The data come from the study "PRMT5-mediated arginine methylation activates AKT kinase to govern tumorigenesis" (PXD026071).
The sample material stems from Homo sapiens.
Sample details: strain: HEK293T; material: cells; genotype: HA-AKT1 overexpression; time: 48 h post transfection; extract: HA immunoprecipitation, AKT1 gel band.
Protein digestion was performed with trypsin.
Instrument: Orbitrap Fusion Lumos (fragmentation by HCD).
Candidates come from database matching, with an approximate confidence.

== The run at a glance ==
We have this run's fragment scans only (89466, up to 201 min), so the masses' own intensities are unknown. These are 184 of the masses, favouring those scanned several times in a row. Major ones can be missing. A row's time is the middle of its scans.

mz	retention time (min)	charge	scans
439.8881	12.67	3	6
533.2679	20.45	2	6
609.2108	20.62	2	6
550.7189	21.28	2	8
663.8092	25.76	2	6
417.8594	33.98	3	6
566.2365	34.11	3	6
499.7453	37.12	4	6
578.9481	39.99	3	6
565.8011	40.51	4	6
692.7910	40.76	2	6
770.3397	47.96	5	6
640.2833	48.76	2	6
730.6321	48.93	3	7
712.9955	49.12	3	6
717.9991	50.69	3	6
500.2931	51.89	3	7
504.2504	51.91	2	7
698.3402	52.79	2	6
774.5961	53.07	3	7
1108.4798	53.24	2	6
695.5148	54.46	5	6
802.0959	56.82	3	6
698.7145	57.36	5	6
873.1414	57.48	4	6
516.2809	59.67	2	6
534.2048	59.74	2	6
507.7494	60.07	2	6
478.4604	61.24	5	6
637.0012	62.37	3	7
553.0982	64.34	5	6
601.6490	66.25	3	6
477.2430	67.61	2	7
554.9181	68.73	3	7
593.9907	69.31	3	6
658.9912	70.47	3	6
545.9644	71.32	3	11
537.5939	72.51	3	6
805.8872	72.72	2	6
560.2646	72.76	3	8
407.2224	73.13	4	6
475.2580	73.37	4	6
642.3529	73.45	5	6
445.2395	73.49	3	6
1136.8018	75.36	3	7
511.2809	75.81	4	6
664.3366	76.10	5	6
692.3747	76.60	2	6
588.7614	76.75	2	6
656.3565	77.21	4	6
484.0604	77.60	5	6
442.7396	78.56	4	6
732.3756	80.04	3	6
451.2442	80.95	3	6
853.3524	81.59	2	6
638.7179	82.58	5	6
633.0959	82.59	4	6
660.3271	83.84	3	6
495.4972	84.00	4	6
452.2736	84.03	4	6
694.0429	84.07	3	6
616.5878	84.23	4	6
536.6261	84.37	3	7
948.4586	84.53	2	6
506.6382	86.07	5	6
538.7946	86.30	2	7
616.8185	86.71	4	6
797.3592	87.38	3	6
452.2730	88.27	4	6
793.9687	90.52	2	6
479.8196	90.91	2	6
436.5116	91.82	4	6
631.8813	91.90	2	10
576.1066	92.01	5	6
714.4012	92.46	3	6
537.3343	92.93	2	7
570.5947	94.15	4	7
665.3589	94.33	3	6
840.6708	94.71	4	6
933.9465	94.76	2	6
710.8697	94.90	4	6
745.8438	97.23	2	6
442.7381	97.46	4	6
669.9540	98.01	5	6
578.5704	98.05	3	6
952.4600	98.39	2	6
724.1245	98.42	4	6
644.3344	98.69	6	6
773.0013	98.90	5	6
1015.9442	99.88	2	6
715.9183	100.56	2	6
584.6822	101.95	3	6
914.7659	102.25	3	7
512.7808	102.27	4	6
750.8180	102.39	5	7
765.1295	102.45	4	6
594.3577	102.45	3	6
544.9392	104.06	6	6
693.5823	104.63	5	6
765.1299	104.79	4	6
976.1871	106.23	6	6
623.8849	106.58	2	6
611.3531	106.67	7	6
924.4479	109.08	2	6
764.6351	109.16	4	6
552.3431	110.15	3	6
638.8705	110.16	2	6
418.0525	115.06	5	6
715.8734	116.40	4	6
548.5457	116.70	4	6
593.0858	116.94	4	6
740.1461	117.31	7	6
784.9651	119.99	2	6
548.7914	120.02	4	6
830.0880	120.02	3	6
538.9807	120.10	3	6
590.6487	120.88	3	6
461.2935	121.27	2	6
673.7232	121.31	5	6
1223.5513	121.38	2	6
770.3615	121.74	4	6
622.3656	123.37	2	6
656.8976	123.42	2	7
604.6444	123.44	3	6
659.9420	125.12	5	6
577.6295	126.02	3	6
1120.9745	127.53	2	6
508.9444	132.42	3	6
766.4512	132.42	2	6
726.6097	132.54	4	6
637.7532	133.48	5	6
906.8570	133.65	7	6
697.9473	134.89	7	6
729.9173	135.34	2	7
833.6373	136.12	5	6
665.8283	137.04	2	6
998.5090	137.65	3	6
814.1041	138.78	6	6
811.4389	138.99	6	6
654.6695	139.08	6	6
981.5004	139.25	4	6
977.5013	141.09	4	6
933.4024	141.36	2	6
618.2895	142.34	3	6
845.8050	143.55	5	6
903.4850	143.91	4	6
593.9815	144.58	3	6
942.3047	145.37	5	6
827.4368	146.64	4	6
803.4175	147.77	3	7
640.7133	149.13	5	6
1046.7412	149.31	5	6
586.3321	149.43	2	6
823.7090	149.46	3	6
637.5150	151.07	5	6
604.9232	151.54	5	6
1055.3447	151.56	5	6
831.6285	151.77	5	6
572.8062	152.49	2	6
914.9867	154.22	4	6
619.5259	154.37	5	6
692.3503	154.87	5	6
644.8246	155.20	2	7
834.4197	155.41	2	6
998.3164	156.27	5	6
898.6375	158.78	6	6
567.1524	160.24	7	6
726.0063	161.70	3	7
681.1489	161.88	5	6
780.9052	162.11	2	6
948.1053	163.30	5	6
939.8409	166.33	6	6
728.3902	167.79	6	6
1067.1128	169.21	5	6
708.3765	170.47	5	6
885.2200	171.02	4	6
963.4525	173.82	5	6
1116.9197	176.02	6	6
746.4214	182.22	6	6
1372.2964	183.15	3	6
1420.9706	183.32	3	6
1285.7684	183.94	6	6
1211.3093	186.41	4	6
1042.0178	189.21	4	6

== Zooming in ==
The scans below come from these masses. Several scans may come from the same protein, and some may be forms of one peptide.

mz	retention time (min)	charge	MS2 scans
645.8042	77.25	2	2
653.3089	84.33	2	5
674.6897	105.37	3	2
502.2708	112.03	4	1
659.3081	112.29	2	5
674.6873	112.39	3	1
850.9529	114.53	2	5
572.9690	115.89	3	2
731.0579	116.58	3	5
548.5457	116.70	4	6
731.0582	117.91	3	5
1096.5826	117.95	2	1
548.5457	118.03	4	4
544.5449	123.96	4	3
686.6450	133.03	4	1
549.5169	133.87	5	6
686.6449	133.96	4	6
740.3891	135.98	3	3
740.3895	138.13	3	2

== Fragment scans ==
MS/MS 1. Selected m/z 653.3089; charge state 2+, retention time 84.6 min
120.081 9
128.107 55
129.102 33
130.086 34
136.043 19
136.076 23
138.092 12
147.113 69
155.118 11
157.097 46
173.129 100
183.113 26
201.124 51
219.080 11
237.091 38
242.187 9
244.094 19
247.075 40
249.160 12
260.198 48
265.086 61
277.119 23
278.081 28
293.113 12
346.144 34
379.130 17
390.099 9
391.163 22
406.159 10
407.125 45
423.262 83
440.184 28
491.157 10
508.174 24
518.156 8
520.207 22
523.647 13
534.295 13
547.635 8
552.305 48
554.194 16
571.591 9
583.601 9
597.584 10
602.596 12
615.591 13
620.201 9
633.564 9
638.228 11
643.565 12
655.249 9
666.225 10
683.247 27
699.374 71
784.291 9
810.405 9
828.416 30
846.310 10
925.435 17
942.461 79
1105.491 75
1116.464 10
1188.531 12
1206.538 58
Sequence: VTM[+31.9898]NEFEYLK - strong
Peak annotations:
y(1)	147.113
y(2)	260.198
y(3)	423.262
y(4)	552.305
y(5)	699.374
y(6)	828.416
y(7)	942.461
y(8)	1105.491
y(9)	1206.538
b(2)	201.124
y(1)-H2O	129.102
y(1)-NH3	130.086
y(2)-H2O	242.187
y(4)-H2O	534.295
y(6)-H2O	810.405
y(7)-NH3	925.435
y(9)-H2O	1188.531
b(2)-H2O	183.113
b(3)-H2O	346.144
a(2)	173.129
int(TM[+31.9898]-CO)	237.091
int(NE)	244.094
int(TM[+31.9898]-H2O)	247.075
int(TM[+31.9898])	265.086
int(EF)	277.119
int(M[+31.9898]N)	278.081
int(EY)	293.113
int(TM[+31.9898]N)	379.130
int(NEF)	391.163
int(EFE)	406.159
int(M[+31.9898]NE)	407.125
int(FEY)	440.184
int(TM[+31.9898]NE)	508.174
int(NEFE)	520.207
int(M[+31.9898]NEF)	554.194
imm(F)	120.081
imm(Y)	136.076

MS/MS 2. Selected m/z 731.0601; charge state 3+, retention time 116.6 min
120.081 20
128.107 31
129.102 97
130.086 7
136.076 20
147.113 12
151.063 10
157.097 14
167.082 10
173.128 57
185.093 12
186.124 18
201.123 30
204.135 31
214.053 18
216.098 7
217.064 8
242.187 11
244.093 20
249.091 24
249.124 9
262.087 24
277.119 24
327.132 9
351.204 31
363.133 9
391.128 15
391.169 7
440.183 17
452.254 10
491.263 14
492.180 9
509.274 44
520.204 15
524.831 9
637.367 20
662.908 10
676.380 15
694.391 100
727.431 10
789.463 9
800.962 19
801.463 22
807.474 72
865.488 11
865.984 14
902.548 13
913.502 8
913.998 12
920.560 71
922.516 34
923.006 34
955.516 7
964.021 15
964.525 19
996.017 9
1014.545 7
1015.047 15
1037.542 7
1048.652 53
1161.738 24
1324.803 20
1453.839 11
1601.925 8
Sequence: VTM[+15.9949]NEFEYLKLLGKGTFGK - very strong
Peak annotations:
y(1)	147.113
y(2)	204.135
y(3)	351.204
y(4)	452.254
y(5)	509.274
y(6)	637.367
y(7)	694.391
y(8)	807.474
y(9)	920.560
y(10)	1048.652
y(10)++	524.831
y(11)	1161.738
y(12)	1324.803
y(12)++	662.908
y(13)	1453.839
y(13)++	727.431
y(14)++	800.962
y(15)++	865.488
y(16)++	922.516
y(17)++	996.017
b(2)	201.123
y(1)-H2O	129.102
y(1)-NH3	130.086
y(2)-H2O	186.124
y(5)-H2O	491.263
y(7)-H2O	676.380
y(8)-H2O	789.463
y(9)-H2O	902.548
y(16)-H2O++	913.502
y(16)-NH3++	913.998
y(17)-CH4SO++	964.021
y(18)-H2O++	1037.542
a(2)	173.128
int(NE-CO)	216.098
int(LK)	242.187
int(NE)	244.093
int(TM[+15.9949])	249.091
int(TF)	249.124
int(M[+15.9949]N)	262.087
int(EF)	277.119
int(TM[+15.9949]N)	363.133
int(M[+15.9949]NE)	391.128
int(FEY)	440.183
int(TM[+15.9949]NE)	492.180
int(NEFE)	520.204
imm(F)	120.081
imm(Y)	136.076
y(14)++ M+1	801.463
y(15)++ M+1	865.984
y(17)-CH4SO++ M+1	964.525

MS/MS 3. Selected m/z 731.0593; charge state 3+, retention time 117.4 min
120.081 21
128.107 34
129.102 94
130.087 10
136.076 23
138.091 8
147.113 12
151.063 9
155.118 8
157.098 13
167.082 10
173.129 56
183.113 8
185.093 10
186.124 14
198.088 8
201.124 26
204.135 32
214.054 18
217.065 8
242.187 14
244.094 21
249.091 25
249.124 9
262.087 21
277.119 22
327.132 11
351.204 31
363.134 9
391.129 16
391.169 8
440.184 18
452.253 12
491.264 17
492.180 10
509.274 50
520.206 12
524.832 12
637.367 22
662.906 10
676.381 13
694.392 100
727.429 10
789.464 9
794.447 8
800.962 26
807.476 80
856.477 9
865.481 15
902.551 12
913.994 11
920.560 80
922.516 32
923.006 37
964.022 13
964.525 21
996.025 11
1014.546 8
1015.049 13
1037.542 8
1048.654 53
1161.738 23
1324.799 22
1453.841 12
The same precursor as scan 2. The peaks in common include scan 2's y(11), y(12), y(12)++, y(13), y(13)++, y(14)++, y(15)++ and y(17)++.
Sequence: VTM[+15.9949]NEFEYLKLLGKGTFGK - very strong
Peak annotations:
y(1)	147.113
y(2)	204.135
y(3)	351.204
y(4)	452.253
y(5)	509.274
y(6)	637.367
y(7)	694.392
y(8)	807.476
y(9)	920.560
y(10)	1048.654
y(10)++	524.832
y(11)	1161.738
y(12)	1324.799
y(12)++	662.906
y(13)	1453.841
y(13)++	727.429
y(14)++	800.962
y(15)++	865.481
y(17)++	996.025
b(2)	201.124
y(1)-H2O	129.102
y(1)-NH3	130.087
y(2)-H2O	186.124
y(5)-H2O	491.264
y(7)-H2O	676.381
y(8)-H2O	789.464
y(9)-H2O	902.551
y(15)-H2O++	856.477
y(16)-NH3++	913.994
y(17)-CH4SO++	964.022
y(18)-H2O++	1037.542
b(2)-H2O	183.113
a(2)	173.129
int(LK)	242.187
int(NE)	244.094
int(TM[+15.9949])	249.091
int(TF)	249.124
int(M[+15.9949]N)	262.087
int(EF)	277.119
int(TM[+15.9949]N)	363.134
int(M[+15.9949]NE)	391.129
int(FEY)	440.184
int(TM[+15.9949]NE)	492.180
int(NEFE)	520.206
imm(F)	120.081
imm(Y)	136.076
y(17)-CH4SO++ M+1	964.525

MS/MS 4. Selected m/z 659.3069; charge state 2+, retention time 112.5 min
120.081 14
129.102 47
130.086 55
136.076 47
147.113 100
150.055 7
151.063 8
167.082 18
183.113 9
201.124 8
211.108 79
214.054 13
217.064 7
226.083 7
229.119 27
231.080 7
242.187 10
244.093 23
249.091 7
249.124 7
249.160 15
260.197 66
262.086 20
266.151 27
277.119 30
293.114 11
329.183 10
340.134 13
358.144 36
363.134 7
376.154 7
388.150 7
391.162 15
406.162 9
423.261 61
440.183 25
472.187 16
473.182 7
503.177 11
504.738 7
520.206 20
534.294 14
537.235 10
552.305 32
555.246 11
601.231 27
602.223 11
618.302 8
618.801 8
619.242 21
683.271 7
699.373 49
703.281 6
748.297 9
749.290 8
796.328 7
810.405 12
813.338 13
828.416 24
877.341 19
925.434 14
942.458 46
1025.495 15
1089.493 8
Relative to scan 1, this peptide measures about 12.00 Da heavier. Recurring here: scan 1's y(1), y(2), y(3), y(4), y(5), y(6) and y(7).
Sequence: [+27.9949]-VTM[+15.9949]NEFEYLK - strong
Peak annotations:
y(1)	147.113
y(2)	260.197
y(3)	423.261
y(4)	552.305
y(5)	699.373
y(6)	828.416
y(7)	942.458
y(8)	1089.493
b(2)	229.119
b(3)	376.154
b(5)	619.242
y(1)-H2O	129.102
y(1)-NH3	130.086
y(2)-H2O	242.187
y(4)-H2O	534.294
y(6)-H2O	810.405
y(7)-NH3	925.434
y(8)-CH4SO	1025.495
b(2)-H2O	211.108
b(3)-H2O	358.144
b(4)-H2O	472.187
b(5)-CH4SO	555.246
b(5)-H2O	601.231
b(6)-H2O	748.297
b(6)-NH3	749.290
b(7)-H2O	877.341
a(2)	201.124
int(NE-H2O)	226.083
int(TM[+15.9949]-H2O)	231.080
int(NE)	244.093
int(TM[+15.9949])	249.091
int(EF-CO)	249.124
int(M[+15.9949]N)	262.086
int(EF)	277.119
int(EY)	293.114
int(TM[+15.9949]N)	363.134
int(EFE-H2O)	388.150
int(NEF)	391.162
int(EFE)	406.162
int(FEY)	440.183
int(NEFE)	520.206
imm(F)	120.081
imm(Y)	136.076

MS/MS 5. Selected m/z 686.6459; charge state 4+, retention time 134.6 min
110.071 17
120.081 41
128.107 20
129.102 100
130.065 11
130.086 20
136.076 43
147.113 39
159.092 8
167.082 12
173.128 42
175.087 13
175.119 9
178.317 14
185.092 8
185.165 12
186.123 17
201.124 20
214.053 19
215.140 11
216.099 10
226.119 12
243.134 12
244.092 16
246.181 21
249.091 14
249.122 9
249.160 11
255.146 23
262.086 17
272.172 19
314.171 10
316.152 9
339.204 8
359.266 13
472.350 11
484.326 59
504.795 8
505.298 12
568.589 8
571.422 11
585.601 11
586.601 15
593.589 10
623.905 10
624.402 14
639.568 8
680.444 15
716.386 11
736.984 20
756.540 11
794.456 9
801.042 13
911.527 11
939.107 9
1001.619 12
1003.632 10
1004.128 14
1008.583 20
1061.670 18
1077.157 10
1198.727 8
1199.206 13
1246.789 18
Compared with scan 2, this peptide measures about 552.40 Da heavier. Recurring here: scan 2's b(2) and y(1). Moved by the same mass, divided by the ion's charge: that scan's y(2) to 756.540 (y(7) here), y(5) to 1061.670 (y(10) here), y(7) to 1246.789 (y(12) here), y(10)++ to 801.042 (y(15)++ here), y(12)++ to 939.107 (y(17)++ here).
Sequence: VTM[+15.9949]NEFEYLKLLGKGTFGKVILVK - very strong
Peak annotations:
y(1)	147.113
y(2)	246.181
y(3)	359.266
y(4)	472.350
y(5)	571.422
y(7)	756.540
y(10)	1061.670
y(12)	1246.789
y(12)++	623.905
y(13)++	680.444
y(14)++	736.984
y(15)++	801.042
y(17)++	939.107
y(18)++	1003.632
y(19)++	1077.157
b(2)	201.124
y(1)-H2O	129.102
y(1)-NH3	130.086
a(2)	173.128
imm(F)	120.081
imm(Y)	136.076
y(12)++ M+1	624.402
y(18)++ M+1	1004.128

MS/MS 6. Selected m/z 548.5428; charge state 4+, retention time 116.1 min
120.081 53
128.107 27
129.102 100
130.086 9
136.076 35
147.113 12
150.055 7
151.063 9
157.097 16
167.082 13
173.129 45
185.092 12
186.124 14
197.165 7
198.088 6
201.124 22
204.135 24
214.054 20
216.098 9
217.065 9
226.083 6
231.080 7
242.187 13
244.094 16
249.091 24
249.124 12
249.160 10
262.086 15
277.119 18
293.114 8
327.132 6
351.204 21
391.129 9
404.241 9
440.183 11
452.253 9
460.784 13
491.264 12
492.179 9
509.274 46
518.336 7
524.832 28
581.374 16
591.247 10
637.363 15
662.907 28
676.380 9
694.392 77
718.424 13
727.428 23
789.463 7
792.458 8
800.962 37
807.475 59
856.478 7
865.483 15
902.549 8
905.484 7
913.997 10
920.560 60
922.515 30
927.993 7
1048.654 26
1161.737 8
The same neutral mass as scan 3, in a different charge state. The peaks in common include that scan's y(9), y(10), y(10)++, y(11), y(12)++, y(13)++, y(14)++ and y(15)++.
Sequence: VTM[+15.9949]NEFEYLKLLGKGTFGK - very strong
Peak annotations:
y(1)	147.113
y(2)	204.135
y(3)	351.204
y(4)	452.253
y(5)	509.274
y(6)	637.363
y(7)	694.392
y(8)	807.475
y(8)++	404.241
y(9)	920.560
y(9)++	460.784
y(10)	1048.654
y(10)++	524.832
y(11)	1161.737
y(11)++	581.374
y(12)++	662.907
y(13)++	727.428
y(14)++	800.962
y(15)++	865.483
b(2)	201.124
b(5)	591.247
y(1)-H2O	129.102
y(1)-NH3	130.086
y(2)-H2O	186.124
y(5)-H2O	491.264
y(7)-H2O	676.380
y(8)-H2O	789.463
y(9)-H2O	902.549
y(13)-H2O++	718.424
y(15)-H2O++	856.478
y(16)-NH3++	913.997
a(2)	173.129
int(NE-CO)	216.098
int(NE-H2O)	226.083
int(TM[+15.9949]-H2O)	231.080
int(LK)	242.187
int(NE)	244.094
int(TM[+15.9949])	249.091
int(TF)	249.124
int(M[+15.9949]N)	262.086
int(EF)	277.119
int(EY)	293.114
int(M[+15.9949]NE)	391.129
int(FEY)	440.183
int(TM[+15.9949]NE)	492.179
int(YLKL)	518.336
imm(F)	120.081
imm(Y)	136.076

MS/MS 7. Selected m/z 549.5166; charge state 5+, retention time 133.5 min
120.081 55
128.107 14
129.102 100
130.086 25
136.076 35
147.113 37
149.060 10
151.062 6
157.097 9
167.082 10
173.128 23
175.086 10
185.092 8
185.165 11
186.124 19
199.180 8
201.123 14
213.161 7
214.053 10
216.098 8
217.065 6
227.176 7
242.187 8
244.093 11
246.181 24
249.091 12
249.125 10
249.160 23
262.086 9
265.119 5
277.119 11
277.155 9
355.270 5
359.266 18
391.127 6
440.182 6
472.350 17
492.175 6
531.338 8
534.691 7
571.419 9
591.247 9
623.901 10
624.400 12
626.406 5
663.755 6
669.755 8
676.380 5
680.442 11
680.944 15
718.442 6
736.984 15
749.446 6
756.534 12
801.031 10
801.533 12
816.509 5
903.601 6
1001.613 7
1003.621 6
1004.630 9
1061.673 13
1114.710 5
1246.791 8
The same neutral mass as scan 5, at another charge. The peaks in common include that scan's y(7), y(10), y(12), y(12)++, y(13)++, y(14)++, y(15)++ and y(18)++.
Sequence: VTM[+15.9949]NEFEYLKLLGKGTFGKVILVK - very strong
Peak annotations:
y(1)	147.113
y(2)	246.181
y(3)	359.266
y(4)	472.350
y(5)	571.419
y(7)	756.534
y(8)	903.601
y(10)	1061.673
y(10)++	531.338
y(12)	1246.791
y(12)++	623.901
y(13)++	680.442
y(14)++	736.984
y(15)++	801.031
y(17)+++	626.406
y(18)++	1003.621
y(19)+++	718.442
b(2)	201.123
b(5)	591.247
y(1)-H2O	129.102
y(1)-NH3	130.086
a(2)	173.128
int(VI-CO)	185.165
int(GK)	186.124
int(LL-CO)	199.180
int(VI)	213.161
int(NE-CO)	216.098
int(LL)	227.176
int(LK)	242.187
int(NE)	244.093
int(TM[+15.9949])	249.091
int(TF)	249.125
int(YL-CO)	249.160
int(M[+15.9949]N)	262.086
int(EF)	277.119
int(YL)	277.155
int(LKL)	355.270
int(M[+15.9949]NE)	391.127
int(FEY)	440.182
int(TM[+15.9949]NE)	492.175
imm(F)	120.081
imm(Y)	136.076
y(12)++ M+1	624.400
y(13)++ M+1	680.944
y(15)++ M+1	801.533

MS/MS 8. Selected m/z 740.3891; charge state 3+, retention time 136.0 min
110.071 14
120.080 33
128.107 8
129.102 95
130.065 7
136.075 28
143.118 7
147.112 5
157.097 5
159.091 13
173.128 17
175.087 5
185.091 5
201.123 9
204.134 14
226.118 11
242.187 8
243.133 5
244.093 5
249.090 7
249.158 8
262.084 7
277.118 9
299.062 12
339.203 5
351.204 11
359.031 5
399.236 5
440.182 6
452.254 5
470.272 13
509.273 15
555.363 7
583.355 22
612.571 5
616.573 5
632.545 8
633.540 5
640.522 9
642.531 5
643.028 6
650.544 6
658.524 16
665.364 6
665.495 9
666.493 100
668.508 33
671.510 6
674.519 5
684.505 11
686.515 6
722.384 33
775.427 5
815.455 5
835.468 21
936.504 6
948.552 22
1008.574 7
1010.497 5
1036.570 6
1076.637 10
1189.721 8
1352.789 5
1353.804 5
Relative to scan 2, this peptide measures about 27.99 Da heavier. Recurring here: that scan's b(2), y(1), y(2), y(3), y(4) and y(5). Moved by the same mass: that scan's y(6) to 665.364, y(7) to 722.384, y(8) to 835.468, y(9) to 948.552, y(10) to 1076.637.
Sequence: VTM[+15.9949]NEFEYLKLLGK[+27.9949]GTFGK - strong
Peak annotations:
y(1)	147.112
y(2)	204.134
y(3)	351.204
y(4)	452.254
y(5)	509.273
y(6)	665.364
y(7)	722.384
y(8)	835.468
y(9)	948.552
y(10)	1076.637
y(11)	1189.721
y(12)	1352.789
y(16)++	936.504
b(2)	201.123
y(1)-H2O	129.102
a(2)	173.128
int(FEY)	440.182
imm(F)	120.080
imm(Y)	136.075

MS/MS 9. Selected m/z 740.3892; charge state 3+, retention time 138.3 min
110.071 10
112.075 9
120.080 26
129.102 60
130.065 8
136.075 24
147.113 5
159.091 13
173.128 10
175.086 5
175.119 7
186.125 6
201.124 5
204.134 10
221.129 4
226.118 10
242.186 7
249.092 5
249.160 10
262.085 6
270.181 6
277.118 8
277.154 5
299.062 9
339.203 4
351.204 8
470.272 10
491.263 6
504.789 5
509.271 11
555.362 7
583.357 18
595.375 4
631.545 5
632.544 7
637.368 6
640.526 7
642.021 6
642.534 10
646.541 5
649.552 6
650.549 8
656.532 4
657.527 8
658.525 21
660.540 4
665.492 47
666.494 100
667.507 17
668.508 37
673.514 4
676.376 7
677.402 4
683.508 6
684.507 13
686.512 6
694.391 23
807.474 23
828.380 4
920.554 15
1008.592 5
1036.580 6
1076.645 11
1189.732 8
Same precursor as scan 8, but 2 min later. A modification may sit on another residue here, which would move the fragments between the two sites. Recurring here: that scan's b(2), y(1), y(2), y(3), y(5), y(10) and y(11).
Sequence: VTM[+15.9949]NEFEYLK[+27.9949]LLGKGTFGK - strong
Peak annotations:
y(1)	147.113
y(2)	204.134
y(3)	351.204
y(5)	509.271
y(6)	637.368
y(7)	694.391
y(8)	807.474
y(9)	920.554
y(10)	1076.645
y(11)	1189.732
y(11)++	595.375
b(2)	201.124
y(1)-H2O	129.102
y(2)-H2O	186.125
y(5)-H2O	491.263
y(7)-H2O	676.376
a(2)	173.128
imm(F)	120.080
imm(Y)	136.075

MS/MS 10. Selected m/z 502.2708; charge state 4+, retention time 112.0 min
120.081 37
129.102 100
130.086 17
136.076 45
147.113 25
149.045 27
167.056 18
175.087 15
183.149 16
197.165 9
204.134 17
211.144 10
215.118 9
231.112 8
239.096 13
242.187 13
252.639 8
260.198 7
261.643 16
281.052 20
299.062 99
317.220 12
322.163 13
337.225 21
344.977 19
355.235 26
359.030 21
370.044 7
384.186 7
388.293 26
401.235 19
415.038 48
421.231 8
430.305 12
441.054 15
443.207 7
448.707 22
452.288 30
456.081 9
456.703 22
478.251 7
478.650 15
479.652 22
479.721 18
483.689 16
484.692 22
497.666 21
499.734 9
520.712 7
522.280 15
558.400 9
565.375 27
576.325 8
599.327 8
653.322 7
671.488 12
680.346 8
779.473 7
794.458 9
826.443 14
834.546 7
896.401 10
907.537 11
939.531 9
Sequence: [+27.9949]-HRVTMNEFEYLKLLGK - moderate
Peak annotations:
y(1)	147.113
y(2)	204.134
y(3)	317.220
y(4)	430.305
y(5)	558.400
y(6)	671.488
y(7)	834.546
b(2)	322.163
b(3)	421.231
b(4)	522.280
b(4)++	261.643
b(5)	653.322
b(6)++	384.186
b(7)	896.401
b(7)++	448.707
y(1)-H2O	129.102
y(1)-NH3	130.086
b(4)-H2O++	252.639
imm(F)	120.081
imm(Y)	136.076

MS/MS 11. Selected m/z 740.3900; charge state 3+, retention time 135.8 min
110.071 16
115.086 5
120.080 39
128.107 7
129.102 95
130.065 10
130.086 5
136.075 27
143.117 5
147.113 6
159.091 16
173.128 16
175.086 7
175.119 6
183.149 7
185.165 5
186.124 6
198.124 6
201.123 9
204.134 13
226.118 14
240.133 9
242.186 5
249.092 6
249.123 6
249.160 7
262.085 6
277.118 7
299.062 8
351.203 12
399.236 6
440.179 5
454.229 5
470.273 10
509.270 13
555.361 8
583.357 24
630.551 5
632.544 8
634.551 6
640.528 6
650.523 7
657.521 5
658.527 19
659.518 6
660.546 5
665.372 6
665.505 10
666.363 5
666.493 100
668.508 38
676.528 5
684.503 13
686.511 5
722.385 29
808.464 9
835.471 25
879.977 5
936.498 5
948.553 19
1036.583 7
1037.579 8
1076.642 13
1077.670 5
Same precursor as scan 9, but 2 min earlier. A modification may sit on another residue here, which would move the fragments between the two sites. The peaks in common include that scan's b(2), y(1), y(2), y(3), y(5) and y(10).
Sequence: VTM[+15.9949]NEFEYLKLLGK[+27.9949]GTFGK - strong
Peak annotations:
y(1)	147.113
y(2)	204.134
y(3)	351.203
y(5)	509.270
y(7)	722.385
y(8)	835.471
y(9)	948.553
y(10)	1076.642
y(16)++	936.498
b(2)	201.123
y(1)-H2O	129.102
y(1)-NH3	130.086
y(2)-H2O	186.124
a(2)	173.128
int(FEY)	440.179
imm(F)	120.080
imm(Y)	136.075

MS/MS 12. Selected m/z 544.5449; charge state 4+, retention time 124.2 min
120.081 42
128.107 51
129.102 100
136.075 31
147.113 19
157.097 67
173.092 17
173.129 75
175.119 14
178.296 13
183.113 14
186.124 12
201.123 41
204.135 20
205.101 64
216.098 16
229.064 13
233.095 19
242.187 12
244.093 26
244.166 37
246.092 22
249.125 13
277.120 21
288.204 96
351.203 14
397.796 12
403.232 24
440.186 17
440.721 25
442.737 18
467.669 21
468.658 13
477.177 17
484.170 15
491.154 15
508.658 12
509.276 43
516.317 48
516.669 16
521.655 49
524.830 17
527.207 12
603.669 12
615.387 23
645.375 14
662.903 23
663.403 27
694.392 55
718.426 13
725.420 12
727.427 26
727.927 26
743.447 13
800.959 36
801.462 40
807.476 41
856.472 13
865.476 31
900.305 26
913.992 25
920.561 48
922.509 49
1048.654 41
Compared with scan 6, this peptide measures about 15.99 Da lighter. The peaks in common include that scan's y(8), y(9), y(10), y(10)++, y(12)++, y(13)++, y(14)++ and y(15)++.
Sequence: VTMNEFEYLKLLGKGTFGK - very strong
Peak annotations:
y(1)	147.113
y(2)	204.135
y(3)	351.203
y(5)	509.276
y(7)	694.392
y(8)	807.476
y(9)	920.561
y(10)	1048.654
y(10)++	524.830
y(12)++	662.903
y(13)++	727.427
y(14)++	800.959
y(15)++	865.476
y(16)++	922.509
b(2)	201.123
y(1)-H2O	129.102
y(2)-H2O	186.124
y(10)-NH3++	516.317
y(13)-H2O++	718.426
y(15)-H2O++	856.472
y(16)-NH3++	913.992
b(2)-H2O	183.113
a(2)	173.129
int(TM-CO)	205.101
int(NE-CO)	216.098
int(TM)	233.095
int(LK)	242.187
int(NE)	244.093
int(MN)	246.092
int(TF)	249.125
int(EF)	277.120
int(FEY)	440.186
imm(F)	120.081
imm(Y)	136.075
y(12)++ M+1	663.403
y(13)++ M+1	727.927
y(14)++ M+1	801.462

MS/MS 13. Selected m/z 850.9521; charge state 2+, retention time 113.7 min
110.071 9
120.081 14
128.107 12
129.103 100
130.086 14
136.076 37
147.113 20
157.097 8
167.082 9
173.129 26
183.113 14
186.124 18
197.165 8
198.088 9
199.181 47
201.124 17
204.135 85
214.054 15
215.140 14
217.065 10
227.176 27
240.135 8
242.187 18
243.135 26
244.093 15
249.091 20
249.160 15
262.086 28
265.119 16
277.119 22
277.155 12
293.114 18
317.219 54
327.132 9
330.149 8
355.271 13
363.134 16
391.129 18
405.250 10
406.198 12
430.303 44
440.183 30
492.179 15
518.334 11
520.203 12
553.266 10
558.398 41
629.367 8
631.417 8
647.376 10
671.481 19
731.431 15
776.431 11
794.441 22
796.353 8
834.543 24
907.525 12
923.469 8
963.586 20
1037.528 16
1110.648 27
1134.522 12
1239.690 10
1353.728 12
Relative to scan 6, the neutral mass is about 490.25 Da lighter. Recurring here: that scan's b(2), y(1) and y(2). Moved by the same mass: that scan's y(8) to 317.219 (y(3) here), y(9) to 430.303 (y(4) here), y(10) to 558.398 (y(5) here), y(11) to 671.481 (y(6) here).
Sequence: VTM[+15.9949]NEFEYLKLLGK - very strong
Peak annotations:
y(1)	147.113
y(2)	204.135
y(3)	317.219
y(4)	430.303
y(5)	558.398
y(6)	671.481
y(7)	834.543
y(8)	963.586
y(9)	1110.648
y(10)	1239.690
y(11)	1353.728
b(2)	201.124
y(1)-H2O	129.103
y(1)-NH3	130.086
y(2)-H2O	186.124
b(2)-H2O	183.113
b(3)-H2O	330.149
a(2)	173.129
int(LKL)	355.271
int(TM[+15.9949]N)	363.134
int(M[+15.9949]NE)	391.129
int(YLK)	405.250
int(EYL)	406.198
int(FEY)	440.183
int(TM[+15.9949]NE)	492.179
int(YLKL)	518.334
int(NEFE)	520.203
int(FEYL)	553.266
imm(F)	120.081
imm(Y)	136.076

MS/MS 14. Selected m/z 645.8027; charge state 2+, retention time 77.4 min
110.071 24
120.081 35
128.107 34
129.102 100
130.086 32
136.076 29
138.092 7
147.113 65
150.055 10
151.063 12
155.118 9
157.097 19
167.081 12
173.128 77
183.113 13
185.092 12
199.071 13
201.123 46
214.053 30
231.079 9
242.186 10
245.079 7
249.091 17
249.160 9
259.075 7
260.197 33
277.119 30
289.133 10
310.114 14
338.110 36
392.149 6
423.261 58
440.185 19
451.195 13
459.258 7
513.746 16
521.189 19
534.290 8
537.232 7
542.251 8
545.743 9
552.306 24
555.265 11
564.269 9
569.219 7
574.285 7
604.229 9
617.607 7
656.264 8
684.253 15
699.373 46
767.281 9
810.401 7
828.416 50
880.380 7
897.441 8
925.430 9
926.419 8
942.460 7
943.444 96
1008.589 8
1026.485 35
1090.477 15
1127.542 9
Compared with scan 4, the neutral mass is about 27.01 Da lighter. Shared peaks include that scan's y(1), y(2), y(3), y(4), y(5) and y(6).
Sequence: VTM[+15.9949]N[+0.9840]EFEYLK - very strong
Peak annotations:
y(1)	147.113
y(2)	260.197
y(3)	423.261
y(4)	552.306
y(5)	699.373
y(6)	828.416
y(7)	943.444
y(8)	1090.477
y(8)++	545.743
b(2)	201.123
y(1)-H2O	129.102
y(1)-NH3	130.086
y(2)-H2O	242.186
y(4)-H2O	534.290
y(6)-H2O	810.401
y(7)-H2O	925.430
y(7)-NH3	926.419
y(8)-CH4SO	1026.485
y(8)-CH4SO++	513.746
y(8)-NH3++	537.232
b(2)-H2O	183.113
a(2)	173.128
int(TM[+15.9949]-H2O)	231.079
int(N[+0.9840]E)	245.079
int(TM[+15.9949])	249.091
int(EF)	277.119
int(N[+0.9840]EF)	392.149
int(FEY)	440.185
int(N[+0.9840]EFE)	521.189
imm(F)	120.081
imm(Y)	136.076

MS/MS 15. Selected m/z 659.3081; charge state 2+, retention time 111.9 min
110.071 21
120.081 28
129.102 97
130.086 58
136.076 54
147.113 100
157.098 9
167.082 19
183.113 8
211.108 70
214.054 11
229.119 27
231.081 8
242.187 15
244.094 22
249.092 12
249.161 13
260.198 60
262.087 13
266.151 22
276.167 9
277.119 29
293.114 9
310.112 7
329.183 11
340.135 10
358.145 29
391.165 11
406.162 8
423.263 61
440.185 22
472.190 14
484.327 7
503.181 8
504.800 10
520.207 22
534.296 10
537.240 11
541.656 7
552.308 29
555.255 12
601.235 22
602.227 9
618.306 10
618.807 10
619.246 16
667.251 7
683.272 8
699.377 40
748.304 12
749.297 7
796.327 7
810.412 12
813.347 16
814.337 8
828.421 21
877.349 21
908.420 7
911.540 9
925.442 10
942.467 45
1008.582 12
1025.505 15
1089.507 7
The same precursor as scan 4. Recurring here: that scan's y(1), y(2), y(3), y(4), y(5), y(6), y(7) and y(8).
Sequence: [+27.9949]-VTM[+15.9949]NEFEYLK - strong
Peak annotations:
y(1)	147.113
y(2)	260.198
y(3)	423.263
y(4)	552.308
y(5)	699.377
y(6)	828.421
y(7)	942.467
y(8)	1089.507
b(2)	229.119
b(5)	619.246
y(1)-H2O	129.102
y(1)-NH3	130.086
y(2)-H2O	242.187
y(4)-H2O	534.296
y(6)-H2O	810.412
y(7)-NH3	925.442
y(8)-CH4SO	1025.505
b(2)-H2O	211.108
b(3)-H2O	358.145
b(4)-H2O	472.190
b(5)-H2O	601.235
b(5)-NH3	602.227
b(6)-H2O	748.304
b(6)-NH3	749.297
b(7)-H2O	877.349
int(TM[+15.9949]-H2O)	231.081
int(NE)	244.094
int(TM[+15.9949])	249.092
int(M[+15.9949]N)	262.087
int(EF)	277.119
int(EY)	293.114
int(NEF)	391.165
int(EFE)	406.162
int(FEY)	440.185
int(NEFE)	520.207
imm(F)	120.081
imm(Y)	136.076

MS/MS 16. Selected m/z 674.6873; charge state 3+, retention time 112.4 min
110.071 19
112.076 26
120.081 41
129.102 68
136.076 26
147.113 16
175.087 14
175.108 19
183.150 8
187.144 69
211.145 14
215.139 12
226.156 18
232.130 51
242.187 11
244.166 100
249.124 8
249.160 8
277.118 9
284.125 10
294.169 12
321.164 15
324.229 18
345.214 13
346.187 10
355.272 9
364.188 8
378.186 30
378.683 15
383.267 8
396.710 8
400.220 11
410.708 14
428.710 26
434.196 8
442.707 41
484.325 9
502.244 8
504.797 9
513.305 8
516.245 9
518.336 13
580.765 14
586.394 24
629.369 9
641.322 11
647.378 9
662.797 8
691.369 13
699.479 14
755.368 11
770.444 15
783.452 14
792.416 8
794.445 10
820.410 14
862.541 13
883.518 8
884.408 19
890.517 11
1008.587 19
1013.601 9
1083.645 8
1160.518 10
Sequence: unidentified

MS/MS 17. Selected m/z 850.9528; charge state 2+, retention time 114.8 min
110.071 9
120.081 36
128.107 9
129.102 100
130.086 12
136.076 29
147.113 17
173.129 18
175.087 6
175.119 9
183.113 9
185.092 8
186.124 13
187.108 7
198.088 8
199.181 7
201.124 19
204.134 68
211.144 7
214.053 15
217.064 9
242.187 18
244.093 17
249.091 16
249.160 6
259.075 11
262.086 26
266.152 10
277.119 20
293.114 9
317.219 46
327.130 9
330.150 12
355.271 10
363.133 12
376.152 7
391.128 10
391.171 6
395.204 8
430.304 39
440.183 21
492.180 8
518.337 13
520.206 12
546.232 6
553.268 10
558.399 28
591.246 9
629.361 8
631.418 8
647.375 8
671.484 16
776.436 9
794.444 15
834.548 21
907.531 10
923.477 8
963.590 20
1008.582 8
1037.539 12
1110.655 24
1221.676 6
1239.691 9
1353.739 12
Same precursor as scan 13. Recurring here: scan 13's y(4), y(5), y(6), y(7), y(8), y(9), y(10) and y(11).
Sequence: VTM[+15.9949]NEFEYLKLLGK - very strong
Peak annotations:
y(1)	147.113
y(2)	204.134
y(3)	317.219
y(4)	430.304
y(5)	558.399
y(6)	671.484
y(7)	834.548
y(8)	963.590
y(9)	1110.655
y(10)	1239.691
y(11)	1353.739
b(2)	201.124
b(5)	591.246
y(1)-H2O	129.102
y(1)-NH3	130.086
y(2)-H2O	186.124
y(2)-NH3	187.108
b(2)-H2O	183.113
b(3)-H2O	330.150
a(2)	173.129
int(LK)	242.187
int(NE)	244.093
int(TM[+15.9949])	249.091
int(M[+15.9949]N)	262.086
int(EF)	277.119
int(EY)	293.114
int(LKL)	355.271
int(TM[+15.9949]N)	363.133
int(M[+15.9949]NE)	391.128
int(FEY)	440.183
int(TM[+15.9949]NE)	492.180
int(YLKL)	518.337
int(NEFE)	520.206
int(FEYL)	553.268
imm(F)	120.081
imm(Y)	136.076

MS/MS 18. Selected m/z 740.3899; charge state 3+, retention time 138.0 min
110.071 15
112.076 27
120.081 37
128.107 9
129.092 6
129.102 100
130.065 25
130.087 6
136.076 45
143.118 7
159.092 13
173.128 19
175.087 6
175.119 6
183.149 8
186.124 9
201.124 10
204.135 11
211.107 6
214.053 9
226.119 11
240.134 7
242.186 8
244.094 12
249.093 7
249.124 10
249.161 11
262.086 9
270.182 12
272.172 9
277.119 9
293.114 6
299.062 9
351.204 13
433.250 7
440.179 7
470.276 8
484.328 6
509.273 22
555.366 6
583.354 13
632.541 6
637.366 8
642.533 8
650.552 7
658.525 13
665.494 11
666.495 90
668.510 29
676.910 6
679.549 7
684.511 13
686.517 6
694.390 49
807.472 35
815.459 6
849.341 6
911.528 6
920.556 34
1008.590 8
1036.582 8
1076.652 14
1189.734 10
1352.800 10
The same precursor as scan 11, but 2 min later. A modification may sit on another residue here, which would move the fragments between the two sites. The peaks in common include that scan's b(2), y(2), y(3), y(5) and y(10).
Sequence: VTM[+15.9949]NEFEYLK[+27.9949]LLGKGTFGK - strong
Peak annotations:
y(2)	204.135
y(3)	351.204
y(5)	509.273
y(6)	637.366
y(7)	694.390
y(8)	807.472
y(9)	920.556
y(10)	1076.652
y(11)	1189.734
y(12)	1352.800
b(2)	201.124
y(1)-H2O	129.102
y(1)-NH3	130.087
y(2)-H2O	186.124
b(7)-H2O	849.341
a(2)	173.128
imm(F)	120.081
imm(Y)	136.076

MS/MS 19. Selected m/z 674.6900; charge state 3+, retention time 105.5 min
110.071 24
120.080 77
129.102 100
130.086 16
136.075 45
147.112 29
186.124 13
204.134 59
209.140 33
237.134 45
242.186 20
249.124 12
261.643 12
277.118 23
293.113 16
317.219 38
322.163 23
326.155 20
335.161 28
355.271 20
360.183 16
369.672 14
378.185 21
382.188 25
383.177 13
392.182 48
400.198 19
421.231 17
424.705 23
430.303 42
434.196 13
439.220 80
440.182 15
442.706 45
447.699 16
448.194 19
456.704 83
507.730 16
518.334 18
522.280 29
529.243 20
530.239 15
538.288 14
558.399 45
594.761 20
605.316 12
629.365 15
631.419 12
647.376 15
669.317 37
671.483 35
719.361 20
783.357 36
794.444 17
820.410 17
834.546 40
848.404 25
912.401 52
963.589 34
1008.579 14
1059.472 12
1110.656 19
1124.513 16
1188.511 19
Relative to scan 17, the neutral mass is about 321.16 Da heavier. Shared peaks include scan 17's y(2), y(3), y(4), y(5), y(6), y(7), y(8) and y(9). Shifted by that mass: scan 17's b(2) to 522.280 (b(4) here), b(5) to 912.401 (b(7) here).
Sequence: [+27.9949]-HRVTM[+15.9949]NEFEYLKLLGK - strong
Peak annotations:
y(1)	147.112
y(2)	204.134
y(3)	317.219
y(4)	430.303
y(5)	558.399
y(6)	671.483
y(7)	834.546
y(8)	963.589
y(9)	1110.656
b(2)	322.163
b(3)	421.231
b(4)	522.280
b(4)++	261.643
b(5)	669.317
b(5)++	335.161
b(6)	783.357
b(6)++	392.182
b(7)	912.401
b(7)++	456.704
b(8)	1059.472
b(8)++	530.239
b(9)	1188.511
b(9)++	594.761
y(1)-H2O	129.102
y(1)-NH3	130.086
y(2)-H2O	186.124
b(5)-CH4SO	605.316
b(5)-H2O++	326.155
b(6)-CH4SO	719.361
b(6)-H2O++	383.177
b(7)-CH4SO	848.404
b(7)-H2O++	447.699
b(7)-NH3++	448.194
b(9)-CH4SO	1124.513
int(LK)	242.186
int(EF-CO)	249.124
int(EF)	277.118
int(EY)	293.113
int(LKL)	355.271
int(FEY)	440.182
int(YLKL)	518.334
imm(H)	110.071
imm(F)	120.080
imm(Y)	136.075

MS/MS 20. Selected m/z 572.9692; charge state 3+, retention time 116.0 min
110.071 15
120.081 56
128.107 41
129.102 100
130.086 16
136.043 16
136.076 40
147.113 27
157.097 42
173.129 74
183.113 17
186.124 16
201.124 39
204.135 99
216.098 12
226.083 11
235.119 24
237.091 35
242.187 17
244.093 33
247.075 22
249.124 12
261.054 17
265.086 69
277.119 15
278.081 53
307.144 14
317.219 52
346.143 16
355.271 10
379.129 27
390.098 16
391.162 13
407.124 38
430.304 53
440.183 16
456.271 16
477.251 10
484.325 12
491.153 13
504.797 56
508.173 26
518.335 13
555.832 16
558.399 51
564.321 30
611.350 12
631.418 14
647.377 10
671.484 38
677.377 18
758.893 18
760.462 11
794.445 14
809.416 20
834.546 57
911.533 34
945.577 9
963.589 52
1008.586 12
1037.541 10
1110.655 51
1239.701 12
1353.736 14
Against scan 1, the neutral mass is about 411.28 Da heavier. Shared peaks include that scan's b(2) and y(1). Shifted by that mass: that scan's y(2) to 671.484 (y(6) here), y(3) to 834.546 (y(7) here), y(4) to 963.589 (y(8) here), y(5) to 1110.655 (y(9) here), y(6) to 1239.701 (y(10) here).
Sequence: VTM[+31.9898]NEFEYLKLLGK - strong
Peak annotations:
y(1)	147.113
y(2)	204.135
y(3)	317.219
y(4)	430.304
y(5)	558.399
y(6)	671.484
y(7)	834.546
y(8)	963.589
y(9)	1110.655
y(9)++	555.832
y(10)	1239.701
y(11)	1353.736
y(11)++	677.377
y(12)++	758.893
y(13)++	809.416
b(2)	201.124
y(1)-H2O	129.102
y(1)-NH3	130.086
y(2)-H2O	186.124
y(8)-H2O	945.577
y(10)-H2O++	611.350
b(2)-H2O	183.113
b(3)-H2O	346.143
a(2)	173.129
int(NE-CO)	216.098
int(NE-H2O)	226.083
int(TM[+31.9898]-CO)	237.091
int(LK)	242.187
int(NE)	244.093
int(TM[+31.9898]-H2O)	247.075
int(EF-CO)	249.124
int(TM[+31.9898])	265.086
int(EF)	277.119
int(M[+31.9898]N)	278.081
int(LKL)	355.271
int(TM[+31.9898]N)	379.129
int(NEF)	391.162
int(M[+31.9898]NE)	407.124
int(FEY)	440.183
int(TM[+31.9898]NE)	508.173
int(YLKL)	518.335
imm(F)	120.081
imm(Y)	136.076

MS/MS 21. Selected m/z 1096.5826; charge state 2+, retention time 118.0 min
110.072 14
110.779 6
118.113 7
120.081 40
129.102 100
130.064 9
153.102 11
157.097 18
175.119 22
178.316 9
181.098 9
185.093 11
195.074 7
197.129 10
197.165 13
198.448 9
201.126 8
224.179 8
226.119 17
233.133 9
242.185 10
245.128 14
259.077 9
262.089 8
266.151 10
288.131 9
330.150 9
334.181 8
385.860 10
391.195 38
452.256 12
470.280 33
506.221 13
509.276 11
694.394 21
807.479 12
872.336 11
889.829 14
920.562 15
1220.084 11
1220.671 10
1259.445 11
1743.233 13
Sequence: VTM[+15.9949]NEFEYLKLLGKGTFGK via the M+1 peak - strong
Peak annotations:
y(4)	452.256
y(5)	509.276
y(7)	694.394
y(8)	807.479
y(9)	920.562
b(2)	201.126
y(1)-H2O	129.102
y(3)-NH3	334.181
b(3)-H2O	330.150
imm(F)	120.081

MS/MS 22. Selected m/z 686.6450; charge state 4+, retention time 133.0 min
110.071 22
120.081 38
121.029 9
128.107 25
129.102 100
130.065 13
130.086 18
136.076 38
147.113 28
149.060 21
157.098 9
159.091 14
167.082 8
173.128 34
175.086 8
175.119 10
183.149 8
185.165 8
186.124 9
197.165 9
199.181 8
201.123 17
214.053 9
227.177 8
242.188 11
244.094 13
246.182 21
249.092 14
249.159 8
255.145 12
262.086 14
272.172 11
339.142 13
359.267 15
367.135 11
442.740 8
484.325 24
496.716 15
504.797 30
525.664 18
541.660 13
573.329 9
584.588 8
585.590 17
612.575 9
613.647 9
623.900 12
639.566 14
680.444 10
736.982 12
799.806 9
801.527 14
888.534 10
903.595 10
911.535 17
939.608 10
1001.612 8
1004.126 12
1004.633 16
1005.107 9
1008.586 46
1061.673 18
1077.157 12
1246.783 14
Same precursor as scan 5, but 2 min earlier. Shared peaks include scan 5's y(2), y(3), y(10), y(12), y(12)++, y(13)++, y(14)++ and y(19)++.
Sequence: VTM[+15.9949]NEFEYLKLLGKGTFGKVILVK - strong
Peak annotations:
y(1)	147.113
y(2)	246.182
y(3)	359.267
y(8)	903.595
y(10)	1061.673
y(12)	1246.783
y(12)++	623.900
y(13)++	680.444
y(14)++	736.982
y(19)++	1077.157
b(2)	201.123
y(1)-H2O	129.102
y(1)-NH3	130.086
a(2)	173.128
imm(F)	120.081
imm(Y)	136.076

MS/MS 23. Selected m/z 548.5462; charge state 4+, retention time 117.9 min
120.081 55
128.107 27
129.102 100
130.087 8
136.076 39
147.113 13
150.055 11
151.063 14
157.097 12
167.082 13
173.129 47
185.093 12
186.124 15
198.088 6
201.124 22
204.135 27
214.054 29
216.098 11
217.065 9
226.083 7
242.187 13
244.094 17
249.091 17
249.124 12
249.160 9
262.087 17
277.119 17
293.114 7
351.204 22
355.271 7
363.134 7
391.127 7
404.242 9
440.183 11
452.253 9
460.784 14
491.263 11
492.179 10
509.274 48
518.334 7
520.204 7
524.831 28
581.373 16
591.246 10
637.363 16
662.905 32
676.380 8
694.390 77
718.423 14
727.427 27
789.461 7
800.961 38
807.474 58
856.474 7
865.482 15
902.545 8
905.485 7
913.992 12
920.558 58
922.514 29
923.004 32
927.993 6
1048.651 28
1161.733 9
Same neutral mass as scan 3, in a different charge state. The peaks in common include that scan's y(9), y(10), y(10)++, y(11), y(12)++, y(13)++, y(14)++ and y(15)++.
Sequence: VTM[+15.9949]NEFEYLKLLGKGTFGK - very strong
Peak annotations:
y(1)	147.113
y(2)	204.135
y(3)	351.204
y(4)	452.253
y(5)	509.274
y(6)	637.363
y(7)	694.390
y(8)	807.474
y(8)++	404.242
y(9)	920.558
y(9)++	460.784
y(10)	1048.651
y(10)++	524.831
y(11)	1161.733
y(11)++	581.373
y(12)++	662.905
y(13)++	727.427
y(14)++	800.961
y(15)++	865.482
b(2)	201.124
b(5)	591.246
y(1)-H2O	129.102
y(1)-NH3	130.087
y(2)-H2O	186.124
y(5)-H2O	491.263
y(7)-H2O	676.380
y(8)-H2O	789.461
y(9)-H2O	902.545
y(13)-H2O++	718.423
y(15)-H2O++	856.474
y(16)-NH3++	913.992
a(2)	173.129
int(NE-CO)	216.098
int(NE-H2O)	226.083
int(LK)	242.187
int(NE)	244.094
int(TM[+15.9949])	249.091
int(TF)	249.124
int(M[+15.9949]N)	262.087
int(EF)	277.119
int(EY)	293.114
int(LKL)	355.271
int(TM[+15.9949]N)	363.134
int(M[+15.9949]NE)	391.127
int(FEY)	440.183
int(TM[+15.9949]NE)	492.179
int(YLKL)	518.334
int(NEFE)	520.204
imm(F)	120.081
imm(Y)	136.076

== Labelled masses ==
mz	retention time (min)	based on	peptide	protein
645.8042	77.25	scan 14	VTM[+15.9949]N[+0.9840]EFEYLK	AKT1
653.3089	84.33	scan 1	VTM[+31.9898]NEFEYLK	AKT1
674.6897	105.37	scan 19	[+27.9949]-HRVTM[+15.9949]NEFEYLKLLGK	AKT1
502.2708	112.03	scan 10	[+27.9949]-HRVTMNEFEYLKLLGK (uncertain)	AKT1, if the peptide is right
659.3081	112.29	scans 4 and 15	[+27.9949]-VTM[+15.9949]NEFEYLK	AKT1
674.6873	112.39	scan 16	unassigned	-
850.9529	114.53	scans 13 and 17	VTM[+15.9949]NEFEYLKLLGK	AKT1
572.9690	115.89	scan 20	VTM[+31.9898]NEFEYLKLLGK	AKT1
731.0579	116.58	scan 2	VTM[+15.9949]NEFEYLKLLGKGTFGK	AKT1
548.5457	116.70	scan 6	VTM[+15.9949]NEFEYLKLLGKGTFGK	AKT1
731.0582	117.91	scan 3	VTM[+15.9949]NEFEYLKLLGKGTFGK	AKT1
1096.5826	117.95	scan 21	VTM[+15.9949]NEFEYLKLLGKGTFGK via the M+1 peak	AKT1
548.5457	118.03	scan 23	VTM[+15.9949]NEFEYLKLLGKGTFGK	AKT1
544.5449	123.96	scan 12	VTMNEFEYLKLLGKGTFGK	AKT1
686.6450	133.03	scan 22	VTM[+15.9949]NEFEYLKLLGKGTFGKVILVK	AKT1
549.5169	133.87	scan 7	VTM[+15.9949]NEFEYLKLLGKGTFGKVILVK	AKT1
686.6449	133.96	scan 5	VTM[+15.9949]NEFEYLKLLGKGTFGKVILVK	AKT1
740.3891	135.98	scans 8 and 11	VTM[+15.9949]NEFEYLKLLGK[+27.9949]GTFGK	AKT1
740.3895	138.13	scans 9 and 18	VTM[+15.9949]NEFEYLK[+27.9949]LLGKGTFGK	AKT1

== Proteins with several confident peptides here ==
- Scans 1, 2, 3, 4, 5, 6, 7, 8, 9, 11, 12, 13, 14, 15, 17, 18, 19, 20, 21, 22 and 23: 5 peptides of RAC-alpha serine/threonine-protein kinase (AKT1, P31749). These scans cover residues 143-168 of its 480 residues. Scan 10 may belong here too.